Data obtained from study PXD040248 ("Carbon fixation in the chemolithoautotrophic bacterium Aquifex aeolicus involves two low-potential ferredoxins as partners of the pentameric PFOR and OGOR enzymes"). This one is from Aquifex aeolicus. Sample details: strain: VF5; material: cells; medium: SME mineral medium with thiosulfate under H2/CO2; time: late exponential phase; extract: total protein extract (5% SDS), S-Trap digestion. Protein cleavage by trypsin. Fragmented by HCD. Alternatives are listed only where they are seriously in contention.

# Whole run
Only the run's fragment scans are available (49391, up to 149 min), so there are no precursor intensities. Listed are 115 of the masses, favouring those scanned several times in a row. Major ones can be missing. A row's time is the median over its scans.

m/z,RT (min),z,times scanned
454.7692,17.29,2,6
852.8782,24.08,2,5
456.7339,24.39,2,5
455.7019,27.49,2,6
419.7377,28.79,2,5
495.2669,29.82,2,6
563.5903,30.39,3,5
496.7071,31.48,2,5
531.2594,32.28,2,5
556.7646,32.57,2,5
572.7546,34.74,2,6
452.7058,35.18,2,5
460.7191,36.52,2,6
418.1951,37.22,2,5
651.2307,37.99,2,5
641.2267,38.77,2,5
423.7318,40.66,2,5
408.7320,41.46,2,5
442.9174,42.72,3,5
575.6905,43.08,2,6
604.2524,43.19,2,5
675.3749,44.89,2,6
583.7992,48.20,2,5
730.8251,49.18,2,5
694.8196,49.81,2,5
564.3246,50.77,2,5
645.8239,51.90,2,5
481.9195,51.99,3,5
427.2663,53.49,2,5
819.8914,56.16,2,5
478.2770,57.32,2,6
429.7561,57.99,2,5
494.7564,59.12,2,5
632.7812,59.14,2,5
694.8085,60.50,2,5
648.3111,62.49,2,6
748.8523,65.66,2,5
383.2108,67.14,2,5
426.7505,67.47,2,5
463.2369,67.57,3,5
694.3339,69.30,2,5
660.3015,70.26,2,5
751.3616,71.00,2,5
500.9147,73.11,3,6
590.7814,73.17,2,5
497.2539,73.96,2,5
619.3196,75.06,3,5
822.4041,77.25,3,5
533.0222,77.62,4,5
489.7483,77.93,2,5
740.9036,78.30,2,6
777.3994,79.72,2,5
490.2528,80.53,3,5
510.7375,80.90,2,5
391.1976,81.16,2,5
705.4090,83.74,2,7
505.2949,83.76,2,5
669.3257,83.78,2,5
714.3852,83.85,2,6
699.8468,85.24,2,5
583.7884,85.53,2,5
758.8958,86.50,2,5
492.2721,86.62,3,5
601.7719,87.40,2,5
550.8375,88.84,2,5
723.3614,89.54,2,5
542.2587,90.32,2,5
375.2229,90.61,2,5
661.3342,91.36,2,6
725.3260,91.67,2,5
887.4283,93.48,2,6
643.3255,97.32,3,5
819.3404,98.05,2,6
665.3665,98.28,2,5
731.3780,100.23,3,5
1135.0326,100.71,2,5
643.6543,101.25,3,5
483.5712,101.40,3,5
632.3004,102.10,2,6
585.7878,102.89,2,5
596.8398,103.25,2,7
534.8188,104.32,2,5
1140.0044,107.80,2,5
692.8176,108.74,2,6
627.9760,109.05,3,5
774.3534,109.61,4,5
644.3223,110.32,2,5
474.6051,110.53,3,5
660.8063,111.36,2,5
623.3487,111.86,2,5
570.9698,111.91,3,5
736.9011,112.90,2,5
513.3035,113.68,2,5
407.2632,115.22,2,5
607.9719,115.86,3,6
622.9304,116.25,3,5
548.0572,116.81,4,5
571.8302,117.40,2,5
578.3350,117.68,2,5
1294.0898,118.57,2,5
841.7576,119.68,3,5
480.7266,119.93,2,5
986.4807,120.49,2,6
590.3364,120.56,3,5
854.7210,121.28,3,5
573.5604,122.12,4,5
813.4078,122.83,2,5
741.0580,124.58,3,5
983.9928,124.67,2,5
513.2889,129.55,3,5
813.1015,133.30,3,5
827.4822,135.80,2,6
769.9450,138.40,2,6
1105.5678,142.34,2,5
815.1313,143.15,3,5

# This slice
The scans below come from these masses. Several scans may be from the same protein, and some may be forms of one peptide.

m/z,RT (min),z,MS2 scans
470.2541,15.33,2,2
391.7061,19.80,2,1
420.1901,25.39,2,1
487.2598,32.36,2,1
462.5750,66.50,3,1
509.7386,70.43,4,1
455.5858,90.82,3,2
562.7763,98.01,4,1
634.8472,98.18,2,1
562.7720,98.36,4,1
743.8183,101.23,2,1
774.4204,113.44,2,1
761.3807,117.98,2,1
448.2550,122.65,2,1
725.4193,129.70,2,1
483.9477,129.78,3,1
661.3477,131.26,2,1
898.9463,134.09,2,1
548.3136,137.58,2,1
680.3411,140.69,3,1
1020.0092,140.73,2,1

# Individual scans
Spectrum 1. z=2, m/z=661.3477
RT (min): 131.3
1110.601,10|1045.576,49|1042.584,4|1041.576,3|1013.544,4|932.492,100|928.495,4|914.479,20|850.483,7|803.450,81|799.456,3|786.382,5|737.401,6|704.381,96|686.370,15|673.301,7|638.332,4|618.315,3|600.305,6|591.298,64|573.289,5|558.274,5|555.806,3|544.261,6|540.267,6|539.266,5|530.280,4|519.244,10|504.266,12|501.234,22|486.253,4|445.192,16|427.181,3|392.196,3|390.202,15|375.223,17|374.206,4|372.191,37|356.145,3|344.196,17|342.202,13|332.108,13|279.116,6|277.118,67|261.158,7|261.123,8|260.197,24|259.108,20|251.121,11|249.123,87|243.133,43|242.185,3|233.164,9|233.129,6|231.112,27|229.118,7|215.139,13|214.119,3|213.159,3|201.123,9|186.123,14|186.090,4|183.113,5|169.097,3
Peptide candidates:
1. EFIEVLSEDLK (very strong, 99%)
From: Gliding motility protein (mglA1, O67509)
What each peak is: 183.113 -> internal LS-H2O; 201.123 -> internal LS; 213.159 -> internal VL; 215.139 -> internal IE-CO; 229.118 -> internal EV; 233.164 -> internal FI-CO; 242.185 -> y2-H2O; 243.133 -> internal IE; 249.123 -> a2; 259.108 -> b2-H2O; 260.197 -> y2; 261.158 -> internal FI; 277.118 -> b2; 332.108 -> internal SED; 342.202 -> internal IEV; 372.191 -> b3-H2O; 375.223 -> y3; 390.202 -> b3; 445.192 -> internal LSED; 486.253 -> y4-H2O; 501.234 -> b4-H2O; 504.266 -> y4; 519.244 -> b4; 573.289 -> y5-H2O; 591.298 -> y5; 600.305 -> b5-H2O; 618.315 -> b5; 686.370 -> y6-H2O; 704.381 -> y6; 803.450 -> y7; 914.479 -> y8-H2O; 932.492 -> y8; 1045.576 -> y9

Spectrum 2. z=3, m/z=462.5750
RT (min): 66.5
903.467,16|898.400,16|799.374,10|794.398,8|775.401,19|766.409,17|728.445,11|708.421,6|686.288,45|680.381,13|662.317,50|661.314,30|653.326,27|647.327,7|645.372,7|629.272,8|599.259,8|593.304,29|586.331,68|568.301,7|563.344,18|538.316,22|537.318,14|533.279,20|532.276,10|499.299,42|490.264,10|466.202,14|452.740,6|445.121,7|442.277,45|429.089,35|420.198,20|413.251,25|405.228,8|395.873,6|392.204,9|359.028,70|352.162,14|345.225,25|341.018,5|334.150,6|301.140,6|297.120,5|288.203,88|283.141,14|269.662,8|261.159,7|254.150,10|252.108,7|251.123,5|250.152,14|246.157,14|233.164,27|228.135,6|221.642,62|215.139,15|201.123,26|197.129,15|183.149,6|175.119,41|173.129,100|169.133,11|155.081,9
Peptide candidates:
1. TVPGQHIYSDIR (very strong, 99%)
From: Gliding motility protein (mglA1, O67509)
What each peak is: 173.129 -> a2; 175.119 -> y1; 201.123 -> b2; 254.150 -> internal VPG; 283.141 -> internal PGQ; 288.203 -> y2; 395.873 -> y10^3; 420.198 -> internal PGQH; 490.264 -> y4; 533.279 -> internal PGQHI; 593.304 -> y10^2; 653.326 -> y5; 766.409 -> y6; 903.467 -> y7

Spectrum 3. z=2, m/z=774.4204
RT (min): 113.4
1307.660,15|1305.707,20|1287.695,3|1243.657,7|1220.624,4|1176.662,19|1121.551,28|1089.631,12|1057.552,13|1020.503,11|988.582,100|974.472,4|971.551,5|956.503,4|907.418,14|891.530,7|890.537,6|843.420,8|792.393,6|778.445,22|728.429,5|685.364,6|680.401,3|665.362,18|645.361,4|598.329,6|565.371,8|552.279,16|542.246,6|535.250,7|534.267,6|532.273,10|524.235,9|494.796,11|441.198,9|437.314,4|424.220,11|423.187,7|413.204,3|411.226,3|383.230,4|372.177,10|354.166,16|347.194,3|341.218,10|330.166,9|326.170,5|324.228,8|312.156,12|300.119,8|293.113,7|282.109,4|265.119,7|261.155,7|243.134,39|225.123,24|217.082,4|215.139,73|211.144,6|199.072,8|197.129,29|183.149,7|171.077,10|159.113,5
Peptide candidates:
1. EIESTPILLQYNK (very strong, 99%)
From: Gliding motility protein (mglA1, O67509)
What each peak is: 183.149 -> internal PI-CO; 199.072 -> internal ES-H2O; 211.144 -> internal PI; 215.139 -> a2; 217.082 -> internal ES; 225.123 -> b2-H2O; 243.134 -> b2; 261.155 -> y2; 324.228 -> internal PIL; 354.166 -> b3-H2O; 372.177 -> b3; 424.220 -> y3; 437.314 -> internal PILL; 441.198 -> b4-H2O; 494.796 -> y8^2; 534.267 -> y4-H2O; 535.250 -> y4-NH3; 542.246 -> b5-H2O; 552.279 -> y4; 565.371 -> internal PILLQ; 665.362 -> y5; 728.429 -> internal PILLQY; 778.445 -> y6; 891.530 -> y7; 971.551 -> y8-NH3; 988.582 -> y8; 1089.631 -> y9; 1176.662 -> y10; 1287.695 -> b11; 1305.707 -> y11
Likely interfering peptide: LESVTLDM[+15.9949]LGQAEK [z=2] - 330.166 -> b3; 347.194 -> y3; 532.273 -> y5; 645.361 -> y6; 792.393 -> y7; 907.418 -> y8; 1020.503 -> y9; 1121.551 -> y10; 1220.624 -> y11; 1307.660 -> y12

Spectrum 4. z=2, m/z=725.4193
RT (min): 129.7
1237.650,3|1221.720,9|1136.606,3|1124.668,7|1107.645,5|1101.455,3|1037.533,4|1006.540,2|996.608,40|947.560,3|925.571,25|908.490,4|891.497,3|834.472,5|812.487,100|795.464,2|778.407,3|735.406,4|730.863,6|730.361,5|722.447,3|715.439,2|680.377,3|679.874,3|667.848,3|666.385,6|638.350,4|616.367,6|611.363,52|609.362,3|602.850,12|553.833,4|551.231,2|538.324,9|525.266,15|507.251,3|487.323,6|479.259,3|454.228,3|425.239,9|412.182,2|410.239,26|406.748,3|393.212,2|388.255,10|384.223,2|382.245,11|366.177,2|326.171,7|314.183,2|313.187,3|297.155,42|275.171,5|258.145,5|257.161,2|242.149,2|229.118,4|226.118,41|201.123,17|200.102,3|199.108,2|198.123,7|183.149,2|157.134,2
Peptide candidates:
1. DLPQALPVEVLQK (very strong, 99%)
From: Gliding motility protein (mglA1, O67509)
What each peak is: 198.123 -> internal PQ-CO; 200.102 -> internal QA; 201.123 -> a2; 226.118 -> internal PQ; 229.118 -> b2; 242.149 -> internal LQ; 257.161 -> y2-H2O; 258.145 -> y2-NH3; 275.171 -> y2; 297.155 -> internal PQA; 313.187 -> internal QAL; 326.171 -> b3; 388.255 -> y3; 406.748 -> y7^2; 410.239 -> internal LPQA; 425.239 -> internal PVEV; 454.228 -> b4; 487.323 -> y4; 507.251 -> b5-H2O; 525.266 -> b5; 538.324 -> internal PVEVL; 553.833 -> y10-H2O^2; 602.850 -> y11-NH3^2; 611.363 -> y11^2; 616.367 -> y5; 638.350 -> b6; 666.385 -> internal PVEVLQ; 715.439 -> y6; 735.406 -> b7; 795.464 -> y7-NH3; 812.487 -> y7; 834.472 -> b8; 925.571 -> y8; 996.608 -> y9; 1107.645 -> y10-NH3; 1124.668 -> y10; 1221.720 -> y11

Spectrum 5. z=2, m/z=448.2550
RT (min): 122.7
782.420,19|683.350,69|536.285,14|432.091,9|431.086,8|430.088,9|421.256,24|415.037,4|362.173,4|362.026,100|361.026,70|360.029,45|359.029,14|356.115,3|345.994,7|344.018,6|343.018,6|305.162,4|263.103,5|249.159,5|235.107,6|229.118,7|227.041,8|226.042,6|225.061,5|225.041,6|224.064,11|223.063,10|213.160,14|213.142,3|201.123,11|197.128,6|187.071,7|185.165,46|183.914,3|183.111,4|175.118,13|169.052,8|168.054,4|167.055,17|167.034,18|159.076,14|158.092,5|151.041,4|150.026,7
Peptide candidates:
1. IVFDVFR (very strong, 99%)
From: Cysteine--tRNA ligase (cysS, O67163)
What each peak is: 158.092 -> y1-NH3; 175.118 -> y1; 185.165 -> a2; 213.160 -> b2; 305.162 -> y2-NH3; 362.173 -> internal VFD; 421.256 -> y3; 536.285 -> y4; 683.350 -> y5; 782.420 -> y6

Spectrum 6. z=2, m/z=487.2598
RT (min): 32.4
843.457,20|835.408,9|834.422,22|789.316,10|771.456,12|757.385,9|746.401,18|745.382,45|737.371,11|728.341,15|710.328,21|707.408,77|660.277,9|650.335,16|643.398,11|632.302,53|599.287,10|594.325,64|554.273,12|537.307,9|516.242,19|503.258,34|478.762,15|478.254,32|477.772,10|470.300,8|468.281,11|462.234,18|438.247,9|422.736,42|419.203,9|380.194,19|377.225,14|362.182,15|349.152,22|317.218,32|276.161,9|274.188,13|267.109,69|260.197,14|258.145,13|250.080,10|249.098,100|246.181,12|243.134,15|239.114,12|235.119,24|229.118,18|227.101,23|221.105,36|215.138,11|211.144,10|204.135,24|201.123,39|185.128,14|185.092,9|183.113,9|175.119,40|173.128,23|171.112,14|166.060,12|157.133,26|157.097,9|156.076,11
Peptide candidates:
1. EHLGYQVK (very strong, 99%)
From: Cysteine--tRNA ligase (cysS, O67163)
What each peak is: 239.114 -> a2; 246.181 -> y2; 249.098 -> b2-H2O; 267.109 -> b2; 349.152 -> internal GYQ; 362.182 -> b3-H2O; 380.194 -> b3; 419.203 -> b4-H2O; 422.736 -> y7^2; 462.234 -> internal LGYQ; 478.254 -> precursor-H2O^2; 537.307 -> y4; 594.325 -> y5; 707.408 -> y6; 710.328 -> b6-H2O; 728.341 -> b6

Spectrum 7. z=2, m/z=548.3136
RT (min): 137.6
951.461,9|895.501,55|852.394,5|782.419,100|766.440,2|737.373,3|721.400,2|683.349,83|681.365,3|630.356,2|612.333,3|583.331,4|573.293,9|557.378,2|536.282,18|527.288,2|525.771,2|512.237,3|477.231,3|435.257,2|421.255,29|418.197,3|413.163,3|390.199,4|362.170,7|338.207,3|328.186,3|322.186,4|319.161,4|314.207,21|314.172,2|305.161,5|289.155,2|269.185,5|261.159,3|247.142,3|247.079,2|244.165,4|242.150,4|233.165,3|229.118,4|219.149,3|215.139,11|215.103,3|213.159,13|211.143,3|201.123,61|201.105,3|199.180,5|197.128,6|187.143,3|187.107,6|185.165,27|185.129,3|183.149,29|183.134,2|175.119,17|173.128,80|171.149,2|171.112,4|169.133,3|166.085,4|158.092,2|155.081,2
Relative to scan 5, this peptide measures about 200.12 Da heavier. The peaks in common include scan 5's y1, y3, y4, y5 and y6.
Peptide candidates:
1. SLIVFDVFR (very strong, 99%)
From: Cysteine--tRNA ligase (cysS, O67163)
What each peak is: 158.092 -> y1-NH3; 173.128 -> a2; 175.119 -> y1; 185.165 -> internal IV-CO; 187.107 -> internal DV-CO; 201.123 -> b2; 213.159 -> internal IV; 215.103 -> internal DV; 219.149 -> internal VF-CO; 247.142 -> internal VF; 305.161 -> y2-NH3; 314.207 -> b3; 322.186 -> y2; 362.170 -> internal VFD; 421.255 -> y3; 536.282 -> y4; 683.349 -> y5; 782.419 -> y6; 895.501 -> y7

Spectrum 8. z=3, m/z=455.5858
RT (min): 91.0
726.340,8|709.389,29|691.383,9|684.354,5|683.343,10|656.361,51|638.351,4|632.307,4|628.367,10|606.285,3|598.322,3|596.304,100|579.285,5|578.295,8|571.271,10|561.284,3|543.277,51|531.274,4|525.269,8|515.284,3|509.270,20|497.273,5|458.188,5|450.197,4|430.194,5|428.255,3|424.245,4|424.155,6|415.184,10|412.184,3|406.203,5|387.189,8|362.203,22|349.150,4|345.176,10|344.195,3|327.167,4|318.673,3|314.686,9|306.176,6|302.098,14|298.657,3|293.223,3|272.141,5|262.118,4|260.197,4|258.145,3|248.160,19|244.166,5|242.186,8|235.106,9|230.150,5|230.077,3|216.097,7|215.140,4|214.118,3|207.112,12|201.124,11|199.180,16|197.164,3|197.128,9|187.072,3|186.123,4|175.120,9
Peptide candidates:
1. LKGEDILSFNTK (very strong, 99%)
From: Gliding motility protein (mglA1, O67509)
What each peak is: 186.123 -> internal KG; 187.072 -> internal GE; 201.124 -> internal LS; 207.112 -> internal SF-CO; 216.097 -> internal NT; 230.150 -> y2-H2O; 235.106 -> internal SF; 242.186 -> b2; 248.160 -> y2; 262.118 -> internal FN; 272.141 -> b5^2; 298.657 -> y5^2; 302.098 -> internal GED; 344.195 -> y3-H2O; 345.176 -> y3-NH3; 349.150 -> internal SFN; 362.203 -> y3; 415.184 -> internal GEDI; 428.255 -> b4; 430.194 -> internal KGED; 450.197 -> internal SFNT; 509.270 -> y4; 515.284 -> a5; 525.269 -> b5-H2O; 543.277 -> b5; 578.295 -> y5-H2O; 596.304 -> y5; 628.367 -> a6; 638.351 -> b6-H2O; 656.361 -> b6; 691.383 -> y6-H2O; 709.389 -> y6

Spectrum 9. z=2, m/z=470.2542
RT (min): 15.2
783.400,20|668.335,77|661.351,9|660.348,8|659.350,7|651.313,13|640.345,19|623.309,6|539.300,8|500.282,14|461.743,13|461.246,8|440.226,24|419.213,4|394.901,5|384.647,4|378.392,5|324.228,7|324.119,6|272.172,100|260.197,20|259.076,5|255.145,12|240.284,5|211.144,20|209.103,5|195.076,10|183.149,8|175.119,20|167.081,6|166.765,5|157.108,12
Peptide candidates:
1. RPADVEPR (very strong, 99%)
From: Cysteine--tRNA ligase (cysS, O67163)
What each peak is: 157.108 -> y1-H2O; 175.119 -> y1; 255.145 -> y2-NH3; 272.172 -> y2; 440.226 -> b4; 461.246 -> precursor-H2O^2; 461.743 -> precursor-NH3^2; 500.282 -> y4; 640.345 -> a6; 651.313 -> b6-NH3; 668.335 -> b6; 783.400 -> y7

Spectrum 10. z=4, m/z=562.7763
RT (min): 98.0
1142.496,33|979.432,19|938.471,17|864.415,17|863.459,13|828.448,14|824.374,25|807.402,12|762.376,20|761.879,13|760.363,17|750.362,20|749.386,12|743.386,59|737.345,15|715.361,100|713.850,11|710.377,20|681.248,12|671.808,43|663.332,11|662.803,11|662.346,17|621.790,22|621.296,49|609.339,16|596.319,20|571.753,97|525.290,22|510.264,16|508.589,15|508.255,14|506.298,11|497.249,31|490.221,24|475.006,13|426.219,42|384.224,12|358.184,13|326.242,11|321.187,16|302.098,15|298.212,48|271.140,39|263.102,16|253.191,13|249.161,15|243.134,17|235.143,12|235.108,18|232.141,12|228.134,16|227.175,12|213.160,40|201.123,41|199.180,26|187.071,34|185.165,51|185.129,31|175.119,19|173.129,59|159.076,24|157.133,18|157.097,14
Peptide candidates:
1. VLIYTC[+57.0215]GVTVYDDSHVGHGR (very strong, 99%)
From: Cysteine--tRNA ligase (cysS, O67163)
What each peak is: 175.119 -> y1; 185.165 -> a2; 213.160 -> b2; 232.141 -> y2; 326.242 -> b3; 426.219 -> y4; 490.221 -> y9^2; 508.255 -> y5-NH3; 525.290 -> y5; 571.753 -> y10^2; 621.296 -> y11^2; 662.346 -> y6; 662.803 -> y12-H2O^2; 671.808 -> y12^2; 749.386 -> y7; 807.402 -> b7; 864.415 -> y8; 979.432 -> y9; 1142.496 -> y10

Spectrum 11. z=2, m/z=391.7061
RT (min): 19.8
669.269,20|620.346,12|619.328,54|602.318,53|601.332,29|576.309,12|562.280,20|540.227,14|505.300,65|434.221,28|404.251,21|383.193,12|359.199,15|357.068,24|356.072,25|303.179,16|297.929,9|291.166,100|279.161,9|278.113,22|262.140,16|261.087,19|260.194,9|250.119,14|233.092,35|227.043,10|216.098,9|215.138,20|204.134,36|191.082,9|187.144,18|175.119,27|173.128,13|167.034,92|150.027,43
Peptide candidates:
1. YNTLSGK (very strong, 98%)
From: Cysteine--tRNA ligase (cysS, O67163)
What each peak is: 204.134 -> y2; 250.119 -> a2; 261.087 -> b2-NH3; 278.113 -> b2; 291.166 -> y3; 383.193 -> precursor-NH3^2; 404.251 -> y4; 505.300 -> y5; 601.332 -> y6-H2O; 602.318 -> y6-NH3

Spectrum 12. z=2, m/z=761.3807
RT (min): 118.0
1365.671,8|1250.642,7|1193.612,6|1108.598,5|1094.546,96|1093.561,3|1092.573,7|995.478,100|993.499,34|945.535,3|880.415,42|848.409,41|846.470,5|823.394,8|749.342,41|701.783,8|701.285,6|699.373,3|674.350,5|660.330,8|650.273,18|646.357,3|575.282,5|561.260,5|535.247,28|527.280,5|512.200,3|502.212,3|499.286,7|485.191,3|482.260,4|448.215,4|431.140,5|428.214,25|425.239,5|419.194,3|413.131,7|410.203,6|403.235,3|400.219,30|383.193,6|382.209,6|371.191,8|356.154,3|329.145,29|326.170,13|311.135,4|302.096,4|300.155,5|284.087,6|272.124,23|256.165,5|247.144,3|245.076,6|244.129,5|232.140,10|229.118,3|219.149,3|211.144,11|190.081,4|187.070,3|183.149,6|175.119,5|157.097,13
Peptide candidates:
1. GVDGVVFVVDSSEGR (very strong, 99%)
From: Gliding motility protein (mglA1, O67509)
What each peak is: 157.097 -> b2; 175.119 -> y1; 219.149 -> internal VF-CO; 232.140 -> y2; 244.129 -> a3; 247.144 -> internal VF; 256.165 -> internal GVV; 272.124 -> b3; 311.135 -> b4-H2O; 329.145 -> b4; 371.191 -> internal VDGV; 400.219 -> a5; 403.235 -> internal GVVF; 410.203 -> b5-H2O; 428.214 -> b5; 448.215 -> y4; 499.286 -> a6; 527.280 -> b6; 535.247 -> y5; 646.357 -> a7; 650.273 -> y6; 674.350 -> b7; 749.342 -> y7; 848.409 -> y8; 995.478 -> y9; 1094.546 -> y10; 1193.612 -> y11; 1250.642 -> y12; 1365.671 -> y13
Likely interfering peptide: EGDEVLGYVEEAGR [z=2] - 187.070 -> b2; 302.096 -> b3; 431.140 -> b4; 561.260 -> y5; 660.330 -> y6; 823.394 -> y7; 880.415 -> y8; 993.499 -> y9; 1092.573 -> y10

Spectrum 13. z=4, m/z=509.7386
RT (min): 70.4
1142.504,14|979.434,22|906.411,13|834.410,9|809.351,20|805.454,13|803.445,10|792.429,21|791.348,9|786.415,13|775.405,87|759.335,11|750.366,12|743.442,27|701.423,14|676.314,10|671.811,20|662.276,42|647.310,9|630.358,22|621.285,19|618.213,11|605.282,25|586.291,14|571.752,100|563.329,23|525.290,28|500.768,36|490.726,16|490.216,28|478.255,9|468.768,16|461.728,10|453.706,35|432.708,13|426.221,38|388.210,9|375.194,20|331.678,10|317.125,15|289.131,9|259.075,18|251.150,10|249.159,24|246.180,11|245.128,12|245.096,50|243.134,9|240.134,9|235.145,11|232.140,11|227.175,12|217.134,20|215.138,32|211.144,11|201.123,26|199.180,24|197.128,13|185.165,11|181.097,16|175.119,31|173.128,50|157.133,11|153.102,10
Relative to scan 10, this peptide measures about 212.15 Da lighter. Shared peaks include scan 10's y4, y5, y9, y9^2, y10, y10^2, y11^2 and y12^2.
Peptide candidates:
1. IYTC[+57.0215]GVTVYDDSHVGHGR (very strong, 98%)
From: Cysteine--tRNA ligase (cysS, O67163)
What each peak is: 175.119 -> y1; 232.140 -> y2; 249.159 -> a2; 317.125 -> internal C[+57.0215]GV; 331.678 -> y6^2; 375.194 -> y7^2; 426.221 -> y4; 432.708 -> y8^2; 490.216 -> y9^2; 525.290 -> y5; 571.752 -> y10^2; 621.285 -> y11^2; 671.811 -> y12^2; 676.314 -> b6-H2O; 979.434 -> y9; 1142.504 -> y10

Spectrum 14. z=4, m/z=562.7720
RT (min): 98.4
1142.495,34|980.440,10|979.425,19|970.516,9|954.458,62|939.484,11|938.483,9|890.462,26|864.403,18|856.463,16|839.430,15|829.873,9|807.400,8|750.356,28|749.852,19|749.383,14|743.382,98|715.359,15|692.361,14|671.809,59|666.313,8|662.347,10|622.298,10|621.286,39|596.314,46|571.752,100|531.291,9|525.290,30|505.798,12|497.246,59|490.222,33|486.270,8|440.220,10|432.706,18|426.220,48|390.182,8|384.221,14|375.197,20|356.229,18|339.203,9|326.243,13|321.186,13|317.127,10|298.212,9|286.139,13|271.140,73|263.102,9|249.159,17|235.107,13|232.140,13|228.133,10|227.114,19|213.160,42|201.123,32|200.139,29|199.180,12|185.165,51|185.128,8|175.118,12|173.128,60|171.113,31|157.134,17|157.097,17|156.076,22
The same precursor as scan 10 and at about the same time. Shared peaks include that scan's y7, y8, y9, y9^2, y10, y10^2, y11^2 and y12^2.
Peptide candidates:
1. VLIYTC[+57.0215]GVTVYDDSHVGHGR (strong, 90%)
From: Cysteine--tRNA ligase (cysS, O67163)
What each peak is: 175.118 -> y1; 185.165 -> a2; 213.160 -> b2; 232.140 -> y2; 317.127 -> internal C[+57.0215]GV; 326.243 -> b3; 375.197 -> y7^2; 426.220 -> y4; 432.706 -> y8^2; 490.222 -> y9^2; 525.290 -> y5; 571.752 -> y10^2; 621.286 -> y11^2; 662.347 -> y6; 671.809 -> y12^2; 749.383 -> y7; 749.852 -> y14^2; 750.356 -> y14^2+i; 807.400 -> b7; 829.873 -> y15^2; 864.403 -> y8; 979.425 -> y9; 1142.495 -> y10

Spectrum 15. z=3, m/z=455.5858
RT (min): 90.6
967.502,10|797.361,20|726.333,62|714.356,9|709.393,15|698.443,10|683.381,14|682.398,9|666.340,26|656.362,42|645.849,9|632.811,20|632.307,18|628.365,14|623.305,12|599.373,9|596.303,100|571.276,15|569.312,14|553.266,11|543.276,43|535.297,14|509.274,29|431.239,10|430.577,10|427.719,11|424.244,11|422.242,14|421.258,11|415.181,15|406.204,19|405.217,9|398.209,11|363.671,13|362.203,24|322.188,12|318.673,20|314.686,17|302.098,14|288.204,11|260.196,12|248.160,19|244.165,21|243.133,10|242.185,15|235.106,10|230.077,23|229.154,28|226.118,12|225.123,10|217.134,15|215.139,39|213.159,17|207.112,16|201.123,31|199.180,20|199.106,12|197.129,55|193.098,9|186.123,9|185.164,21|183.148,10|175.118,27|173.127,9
The same precursor as scan 8 and at about the same time. Recurring here: scan 8's b2, b5, b6, y2, y3, y4, y5 and y6.
Peptide candidates:
1. LKGEDILSFNTK (very strong, 99%)
From: Gliding motility protein (mglA1, O67509)
What each peak is: 242.185 -> b2; 248.160 -> y2; 302.098 -> internal GED; 362.203 -> y3; 415.181 -> internal GEDI; 509.274 -> y4; 543.276 -> b5; 596.303 -> y5; 628.365 -> a6; 656.362 -> b6; 709.393 -> y6

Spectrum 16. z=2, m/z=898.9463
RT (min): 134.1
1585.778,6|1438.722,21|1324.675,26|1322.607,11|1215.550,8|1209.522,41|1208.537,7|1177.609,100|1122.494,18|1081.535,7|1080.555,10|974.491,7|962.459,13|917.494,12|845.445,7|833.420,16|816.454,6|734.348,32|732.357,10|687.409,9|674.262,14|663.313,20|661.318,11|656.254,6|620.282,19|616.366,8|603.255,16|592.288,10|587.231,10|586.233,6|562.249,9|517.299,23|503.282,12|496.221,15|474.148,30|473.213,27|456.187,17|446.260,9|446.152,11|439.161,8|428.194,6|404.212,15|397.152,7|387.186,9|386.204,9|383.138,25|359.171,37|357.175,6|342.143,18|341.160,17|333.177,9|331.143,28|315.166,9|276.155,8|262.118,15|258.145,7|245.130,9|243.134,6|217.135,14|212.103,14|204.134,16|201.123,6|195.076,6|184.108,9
Peptide candidates:
1. NPFNFPYTEAVALEGK (very strong, 99%)
From: Gliding motility protein (mglA1, O67509)
What each peak is: 184.108 -> a2; 195.076 -> b2-NH3; 204.134 -> y2; 212.103 -> b2; 217.135 -> internal PF-CO; 243.134 -> internal LE; 245.130 -> internal PF; 262.118 -> internal FN; 315.166 -> y3-H2O; 333.177 -> y3; 341.160 -> b3-H2O; 342.143 -> b3-NH3; 359.171 -> b3; 446.260 -> y4; 456.187 -> b4-NH3; 473.213 -> b4; 517.299 -> y5; 562.249 -> internal PYTEA; 592.288 -> a5; 603.255 -> b5-NH3; 616.366 -> y6; 620.282 -> b5; 661.318 -> internal PYTEAV; 687.409 -> y7; 917.494 -> y9; 1080.555 -> y10; 1177.609 -> y11; 1324.675 -> y12; 1438.722 -> y13; 1585.778 -> y14

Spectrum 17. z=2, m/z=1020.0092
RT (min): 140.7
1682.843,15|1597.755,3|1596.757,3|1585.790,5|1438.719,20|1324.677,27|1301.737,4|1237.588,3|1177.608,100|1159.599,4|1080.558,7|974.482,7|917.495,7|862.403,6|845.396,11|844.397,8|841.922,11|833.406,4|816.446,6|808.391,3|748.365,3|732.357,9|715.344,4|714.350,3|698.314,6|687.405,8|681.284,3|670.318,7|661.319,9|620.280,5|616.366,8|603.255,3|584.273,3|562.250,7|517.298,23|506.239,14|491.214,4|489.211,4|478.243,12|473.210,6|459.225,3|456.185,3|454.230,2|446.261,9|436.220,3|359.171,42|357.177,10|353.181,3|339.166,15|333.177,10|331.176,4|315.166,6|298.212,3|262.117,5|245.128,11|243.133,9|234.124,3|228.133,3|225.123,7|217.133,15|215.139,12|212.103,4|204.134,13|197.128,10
Compared with scan 16, this peptide measures about 242.13 Da heavier. The peaks in common include scan 16's y6, y7, y9, y10, y11, y12, y13 and y14. Moved by the same mass: that scan's b2 to 454.230 (b4 here), b4 to 715.344 (b6 here), b5 to 862.403 (b7 here).
Peptide candidates:
1. ELNPFNFPYTEAVALEGK (very strong, 99%)
From: Gliding motility protein (mglA1, O67509)
What each peak is: 204.134 -> y2; 212.103 -> internal NP; 215.139 -> a2; 217.133 -> internal PF-CO; 225.123 -> b2-H2O; 228.133 -> internal LN; 234.124 -> internal FN-CO; 243.133 -> b2; 245.128 -> internal PF; 262.117 -> internal FN; 315.166 -> y3-H2O; 333.177 -> y3; 339.166 -> b3-H2O; 357.177 -> b3; 359.171 -> internal NPF; 436.220 -> b4-H2O; 446.261 -> y4; 454.230 -> b4; 491.214 -> internal PYTE; 506.239 -> internal PFNF; 517.298 -> y5; 562.250 -> internal PYTEA; 584.273 -> b5-NH3; 616.366 -> y6; 661.319 -> internal PYTEAV; 687.405 -> y7; 698.314 -> b6-NH3; 715.344 -> b6; 816.446 -> y8; 833.406 -> y15-NH3^2; 841.922 -> y15^2; 844.397 -> b7-H2O; 862.403 -> b7; 917.495 -> y9; 1080.558 -> y10; 1159.599 -> y11-H2O; 1177.608 -> y11; 1324.677 -> y12; 1438.719 -> y13; 1585.790 -> y14; 1682.843 -> y15

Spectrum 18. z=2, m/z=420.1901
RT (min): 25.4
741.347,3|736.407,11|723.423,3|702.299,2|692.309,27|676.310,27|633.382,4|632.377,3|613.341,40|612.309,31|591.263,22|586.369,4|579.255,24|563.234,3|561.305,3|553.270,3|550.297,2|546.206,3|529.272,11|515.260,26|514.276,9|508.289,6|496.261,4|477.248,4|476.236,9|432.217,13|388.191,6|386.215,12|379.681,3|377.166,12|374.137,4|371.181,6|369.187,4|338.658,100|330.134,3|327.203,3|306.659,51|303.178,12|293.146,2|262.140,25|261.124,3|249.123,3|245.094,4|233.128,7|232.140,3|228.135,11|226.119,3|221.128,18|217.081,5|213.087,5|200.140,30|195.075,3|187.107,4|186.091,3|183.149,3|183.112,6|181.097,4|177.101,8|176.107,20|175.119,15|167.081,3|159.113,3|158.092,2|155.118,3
Peptide candidates:
1. FTDVDDK (strong, 90%)
From: Cysteine--tRNA ligase (cysS, O67163)
What each peak is: 221.128 -> a2; 249.123 -> b2; 262.140 -> y2; 377.166 -> y3; 476.236 -> y4; 591.263 -> y5; 692.309 -> y6

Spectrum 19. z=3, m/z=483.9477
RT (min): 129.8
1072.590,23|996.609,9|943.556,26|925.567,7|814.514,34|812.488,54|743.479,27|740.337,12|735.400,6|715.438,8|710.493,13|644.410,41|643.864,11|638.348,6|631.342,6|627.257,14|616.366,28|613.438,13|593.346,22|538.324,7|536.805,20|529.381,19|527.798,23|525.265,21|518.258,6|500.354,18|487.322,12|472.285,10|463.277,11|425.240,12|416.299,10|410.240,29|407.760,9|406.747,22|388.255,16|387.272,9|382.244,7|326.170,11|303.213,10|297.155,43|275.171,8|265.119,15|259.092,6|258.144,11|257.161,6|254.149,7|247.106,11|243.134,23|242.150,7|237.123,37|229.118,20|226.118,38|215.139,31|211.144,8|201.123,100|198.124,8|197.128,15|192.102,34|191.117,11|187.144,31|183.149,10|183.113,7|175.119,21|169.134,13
The same neutral mass as scan 4, in a different charge state and at about the same time. Recurring here: scan 4's y3, y4, y5, y6, y7, y7^2, y8 and y9.
Peptide candidates:
1. DLPQALPVEVLQK (very strong, 99%)
From: Gliding motility protein (mglA1, O67509)
What each peak is: 201.123 -> a2; 229.118 -> b2; 257.161 -> y2-H2O; 258.144 -> y2-NH3; 275.171 -> y2; 297.155 -> internal PQA; 326.170 -> b3; 388.255 -> y3; 406.747 -> y7^2; 410.240 -> internal LPQA; 425.240 -> internal PVEV; 487.322 -> y4; 525.265 -> b5; 538.324 -> internal PVEVL; 616.366 -> y5; 638.348 -> b6; 715.438 -> y6; 735.400 -> b7; 812.488 -> y7; 925.567 -> y8; 996.609 -> y9

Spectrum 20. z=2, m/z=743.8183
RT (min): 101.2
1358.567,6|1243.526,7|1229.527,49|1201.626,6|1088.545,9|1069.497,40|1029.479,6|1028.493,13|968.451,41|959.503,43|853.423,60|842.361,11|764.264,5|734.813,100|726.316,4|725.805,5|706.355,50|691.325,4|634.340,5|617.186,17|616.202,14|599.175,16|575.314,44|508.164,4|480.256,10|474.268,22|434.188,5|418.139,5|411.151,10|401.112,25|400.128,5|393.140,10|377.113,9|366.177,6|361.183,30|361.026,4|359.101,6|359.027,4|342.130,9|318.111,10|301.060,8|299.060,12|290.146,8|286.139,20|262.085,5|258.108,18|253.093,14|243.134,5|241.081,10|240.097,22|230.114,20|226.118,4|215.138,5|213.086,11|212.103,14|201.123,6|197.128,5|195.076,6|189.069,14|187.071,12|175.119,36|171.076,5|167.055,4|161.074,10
Peptide candidates:
1. QEC[+57.0215]TDFMTIADR (very strong, 99%)
From: Cysteine--tRNA ligase (cysS, O67163)
What each peak is: 175.119 -> y1; 187.071 -> internal AD; 197.128 -> internal TI-H2O; 215.138 -> internal TI; 230.114 -> a2; 240.097 -> b2-H2O; 241.081 -> b2-NH3; 258.108 -> b2; 262.085 -> internal C[+57.0215]T; 290.146 -> y2; 359.101 -> internal C[+57.0215]TD-H2O; 361.183 -> y3; 377.113 -> internal C[+57.0215]TD; 400.128 -> b3-H2O; 401.112 -> b3-NH3; 418.139 -> b3; 474.268 -> y4; 575.314 -> y5; 616.202 -> b5-H2O; 617.186 -> b5-NH3; 706.355 -> y6; 734.813 -> precursor-H2O^2; 853.423 -> y7; 968.451 -> y8; 1069.497 -> y9; 1229.527 -> y10; 1358.567 -> y11

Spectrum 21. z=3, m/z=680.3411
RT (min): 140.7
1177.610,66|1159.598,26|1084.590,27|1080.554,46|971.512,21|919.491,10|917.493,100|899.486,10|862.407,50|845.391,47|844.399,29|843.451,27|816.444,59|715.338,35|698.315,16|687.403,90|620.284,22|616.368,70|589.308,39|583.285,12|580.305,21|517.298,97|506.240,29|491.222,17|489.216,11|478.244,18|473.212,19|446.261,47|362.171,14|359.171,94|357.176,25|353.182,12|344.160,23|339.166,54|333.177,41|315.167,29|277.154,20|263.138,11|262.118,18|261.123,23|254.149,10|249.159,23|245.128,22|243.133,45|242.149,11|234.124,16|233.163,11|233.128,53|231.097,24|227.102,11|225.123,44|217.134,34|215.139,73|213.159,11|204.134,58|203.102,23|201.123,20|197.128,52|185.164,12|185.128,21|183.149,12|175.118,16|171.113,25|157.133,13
The same neutral mass as scan 17, in a different charge state and at about the same time. The peaks in common include that scan's y4, y5, y6, y7, y8, y9, y10 and y11.
Peptide candidates:
1. ELNPFNFPYTEAVALEGK (very strong, 99%)
From: Gliding motility protein (mglA1, O67509)
What each peak is: 157.133 -> internal AL-CO; 171.113 -> internal AV; 185.128 -> internal AL; 203.102 -> internal TE-CO; 204.134 -> y2; 215.139 -> a2; 217.134 -> internal PF-CO; 225.123 -> b2-H2O; 231.097 -> internal TE; 233.128 -> internal PY-CO; 234.124 -> internal FN-CO; 242.149 -> internal AVA; 243.133 -> b2; 245.128 -> internal PF; 261.123 -> internal PY; 262.118 -> internal FN; 315.167 -> y3-H2O; 333.177 -> y3; 339.166 -> b3-H2O; 344.160 -> internal PYT-H2O; 357.176 -> b3; 359.171 -> internal NPF; 362.171 -> internal PYT; 446.261 -> y4; 473.212 -> internal NPFN; 506.240 -> internal PFNF; 517.298 -> y5; 580.305 -> y11-H2O^2; 583.285 -> b5-H2O; 589.308 -> y11^2; 616.368 -> y6; 687.403 -> y7; 698.315 -> b6-NH3; 715.338 -> b6; 816.444 -> y8; 844.399 -> b7-H2O; 862.407 -> b7; 899.486 -> y9-H2O; 917.493 -> y9; 1080.554 -> y10; 1159.598 -> y11-H2O; 1177.610 -> y11

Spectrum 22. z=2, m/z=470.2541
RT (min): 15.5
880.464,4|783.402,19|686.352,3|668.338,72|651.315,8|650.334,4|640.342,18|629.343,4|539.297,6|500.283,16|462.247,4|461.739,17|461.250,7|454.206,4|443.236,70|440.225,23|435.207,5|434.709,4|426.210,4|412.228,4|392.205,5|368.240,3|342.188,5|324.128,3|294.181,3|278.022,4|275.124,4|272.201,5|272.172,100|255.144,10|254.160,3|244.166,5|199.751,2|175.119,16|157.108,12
The same precursor as scan 9 and at about the same time. The peaks in common include that scan's b4, b6, y1, y2, y4 and y7.
Peptide candidates:
1. RPADVEPR (very strong, 99%)
From: Cysteine--tRNA ligase (cysS, O67163)
What each peak is: 157.108 -> y1-H2O; 175.119 -> y1; 254.160 -> b2; 255.144 -> y2-NH3; 272.172 -> y2; 392.205 -> y7^2; 412.228 -> a4; 440.225 -> b4; 461.250 -> precursor-H2O^2; 461.739 -> precursor-NH3^2; 500.283 -> y4; 539.297 -> b5; 640.342 -> a6; 650.334 -> b6-H2O; 651.315 -> b6-NH3; 668.338 -> b6; 686.352 -> y6; 783.402 -> y7

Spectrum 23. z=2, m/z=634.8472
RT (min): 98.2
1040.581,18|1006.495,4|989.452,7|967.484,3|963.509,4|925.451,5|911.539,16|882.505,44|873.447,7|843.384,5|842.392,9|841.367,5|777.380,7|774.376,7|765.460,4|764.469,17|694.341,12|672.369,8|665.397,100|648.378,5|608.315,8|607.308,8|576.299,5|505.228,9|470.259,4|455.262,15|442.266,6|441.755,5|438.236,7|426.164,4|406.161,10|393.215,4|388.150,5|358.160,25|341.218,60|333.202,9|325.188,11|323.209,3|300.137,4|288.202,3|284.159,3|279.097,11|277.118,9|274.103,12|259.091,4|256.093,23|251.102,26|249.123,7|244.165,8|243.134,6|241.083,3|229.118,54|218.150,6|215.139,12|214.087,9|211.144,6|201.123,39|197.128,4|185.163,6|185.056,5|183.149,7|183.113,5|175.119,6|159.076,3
Peptide candidates:
1. VEEFVPINPPK (very strong, 99%)
From: Cysteine--tRNA ligase (cysS, O67163)
What each peak is: 183.149 -> internal PI-CO; 197.128 -> internal VP; 201.123 -> a2; 211.144 -> internal PI; 229.118 -> b2; 241.083 -> internal EE-H2O; 244.165 -> y2; 249.123 -> internal EF-CO; 259.091 -> internal EE; 277.118 -> internal EF; 323.209 -> y3-H2O; 325.188 -> internal PIN; 333.202 -> y6^2; 341.218 -> y3; 358.160 -> b3; 388.150 -> internal EEF-H2O; 406.161 -> internal EEF; 438.236 -> y4-NH3; 455.262 -> y4; 505.228 -> b4; 665.397 -> y6; 764.469 -> y7; 911.539 -> y8; 1040.581 -> y9

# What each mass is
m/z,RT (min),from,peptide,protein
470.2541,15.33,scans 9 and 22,RPADVEPR,cysS
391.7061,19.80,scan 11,YNTLSGK,cysS
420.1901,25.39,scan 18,FTDVDDK,cysS
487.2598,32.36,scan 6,EHLGYQVK,cysS
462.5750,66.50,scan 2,TVPGQHIYSDIR,mglA1
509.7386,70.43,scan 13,IYTC[+57.0215]GVTVYDDSHVGHGR,cysS
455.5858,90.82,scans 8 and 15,LKGEDILSFNTK,mglA1
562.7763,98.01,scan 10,VLIYTC[+57.0215]GVTVYDDSHVGHGR,cysS
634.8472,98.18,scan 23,VEEFVPINPPK,cysS
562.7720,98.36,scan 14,VLIYTC[+57.0215]GVTVYDDSHVGHGR,cysS
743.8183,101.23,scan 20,QEC[+57.0215]TDFMTIADR,cysS
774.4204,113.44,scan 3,EIESTPILLQYNK,mglA1
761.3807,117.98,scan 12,GVDGVVFVVDSSEGR,mglA1
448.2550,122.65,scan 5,IVFDVFR,cysS
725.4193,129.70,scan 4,DLPQALPVEVLQK,mglA1
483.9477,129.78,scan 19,DLPQALPVEVLQK,mglA1
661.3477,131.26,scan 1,EFIEVLSEDLK,mglA1
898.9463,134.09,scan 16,NPFNFPYTEAVALEGK,mglA1
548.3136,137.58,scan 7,SLIVFDVFR,cysS
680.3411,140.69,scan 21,ELNPFNFPYTEAVALEGK,mglA1
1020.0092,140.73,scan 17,ELNPFNFPYTEAVALEGK,mglA1

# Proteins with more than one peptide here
- Scans 1, 2, 3, 4, 8, 12, 15, 16, 17, 19 and 21: 8 peptides of Gliding motility protein (mglA1, O67509). These scans cover residues 34-45, 72-83, 89-103, 109-119, 124-136 and 138-168 of its 190 residues.
- Scans 5, 6, 7, 9, 10, 11, 13, 14, 18, 20, 22 and 23: 10 peptides of Cysteine--tRNA ligase (cysS, O67163). These scans cover residues 6-52, 56-63, 68-74, 81-92 and 107-114 of its 495 residues.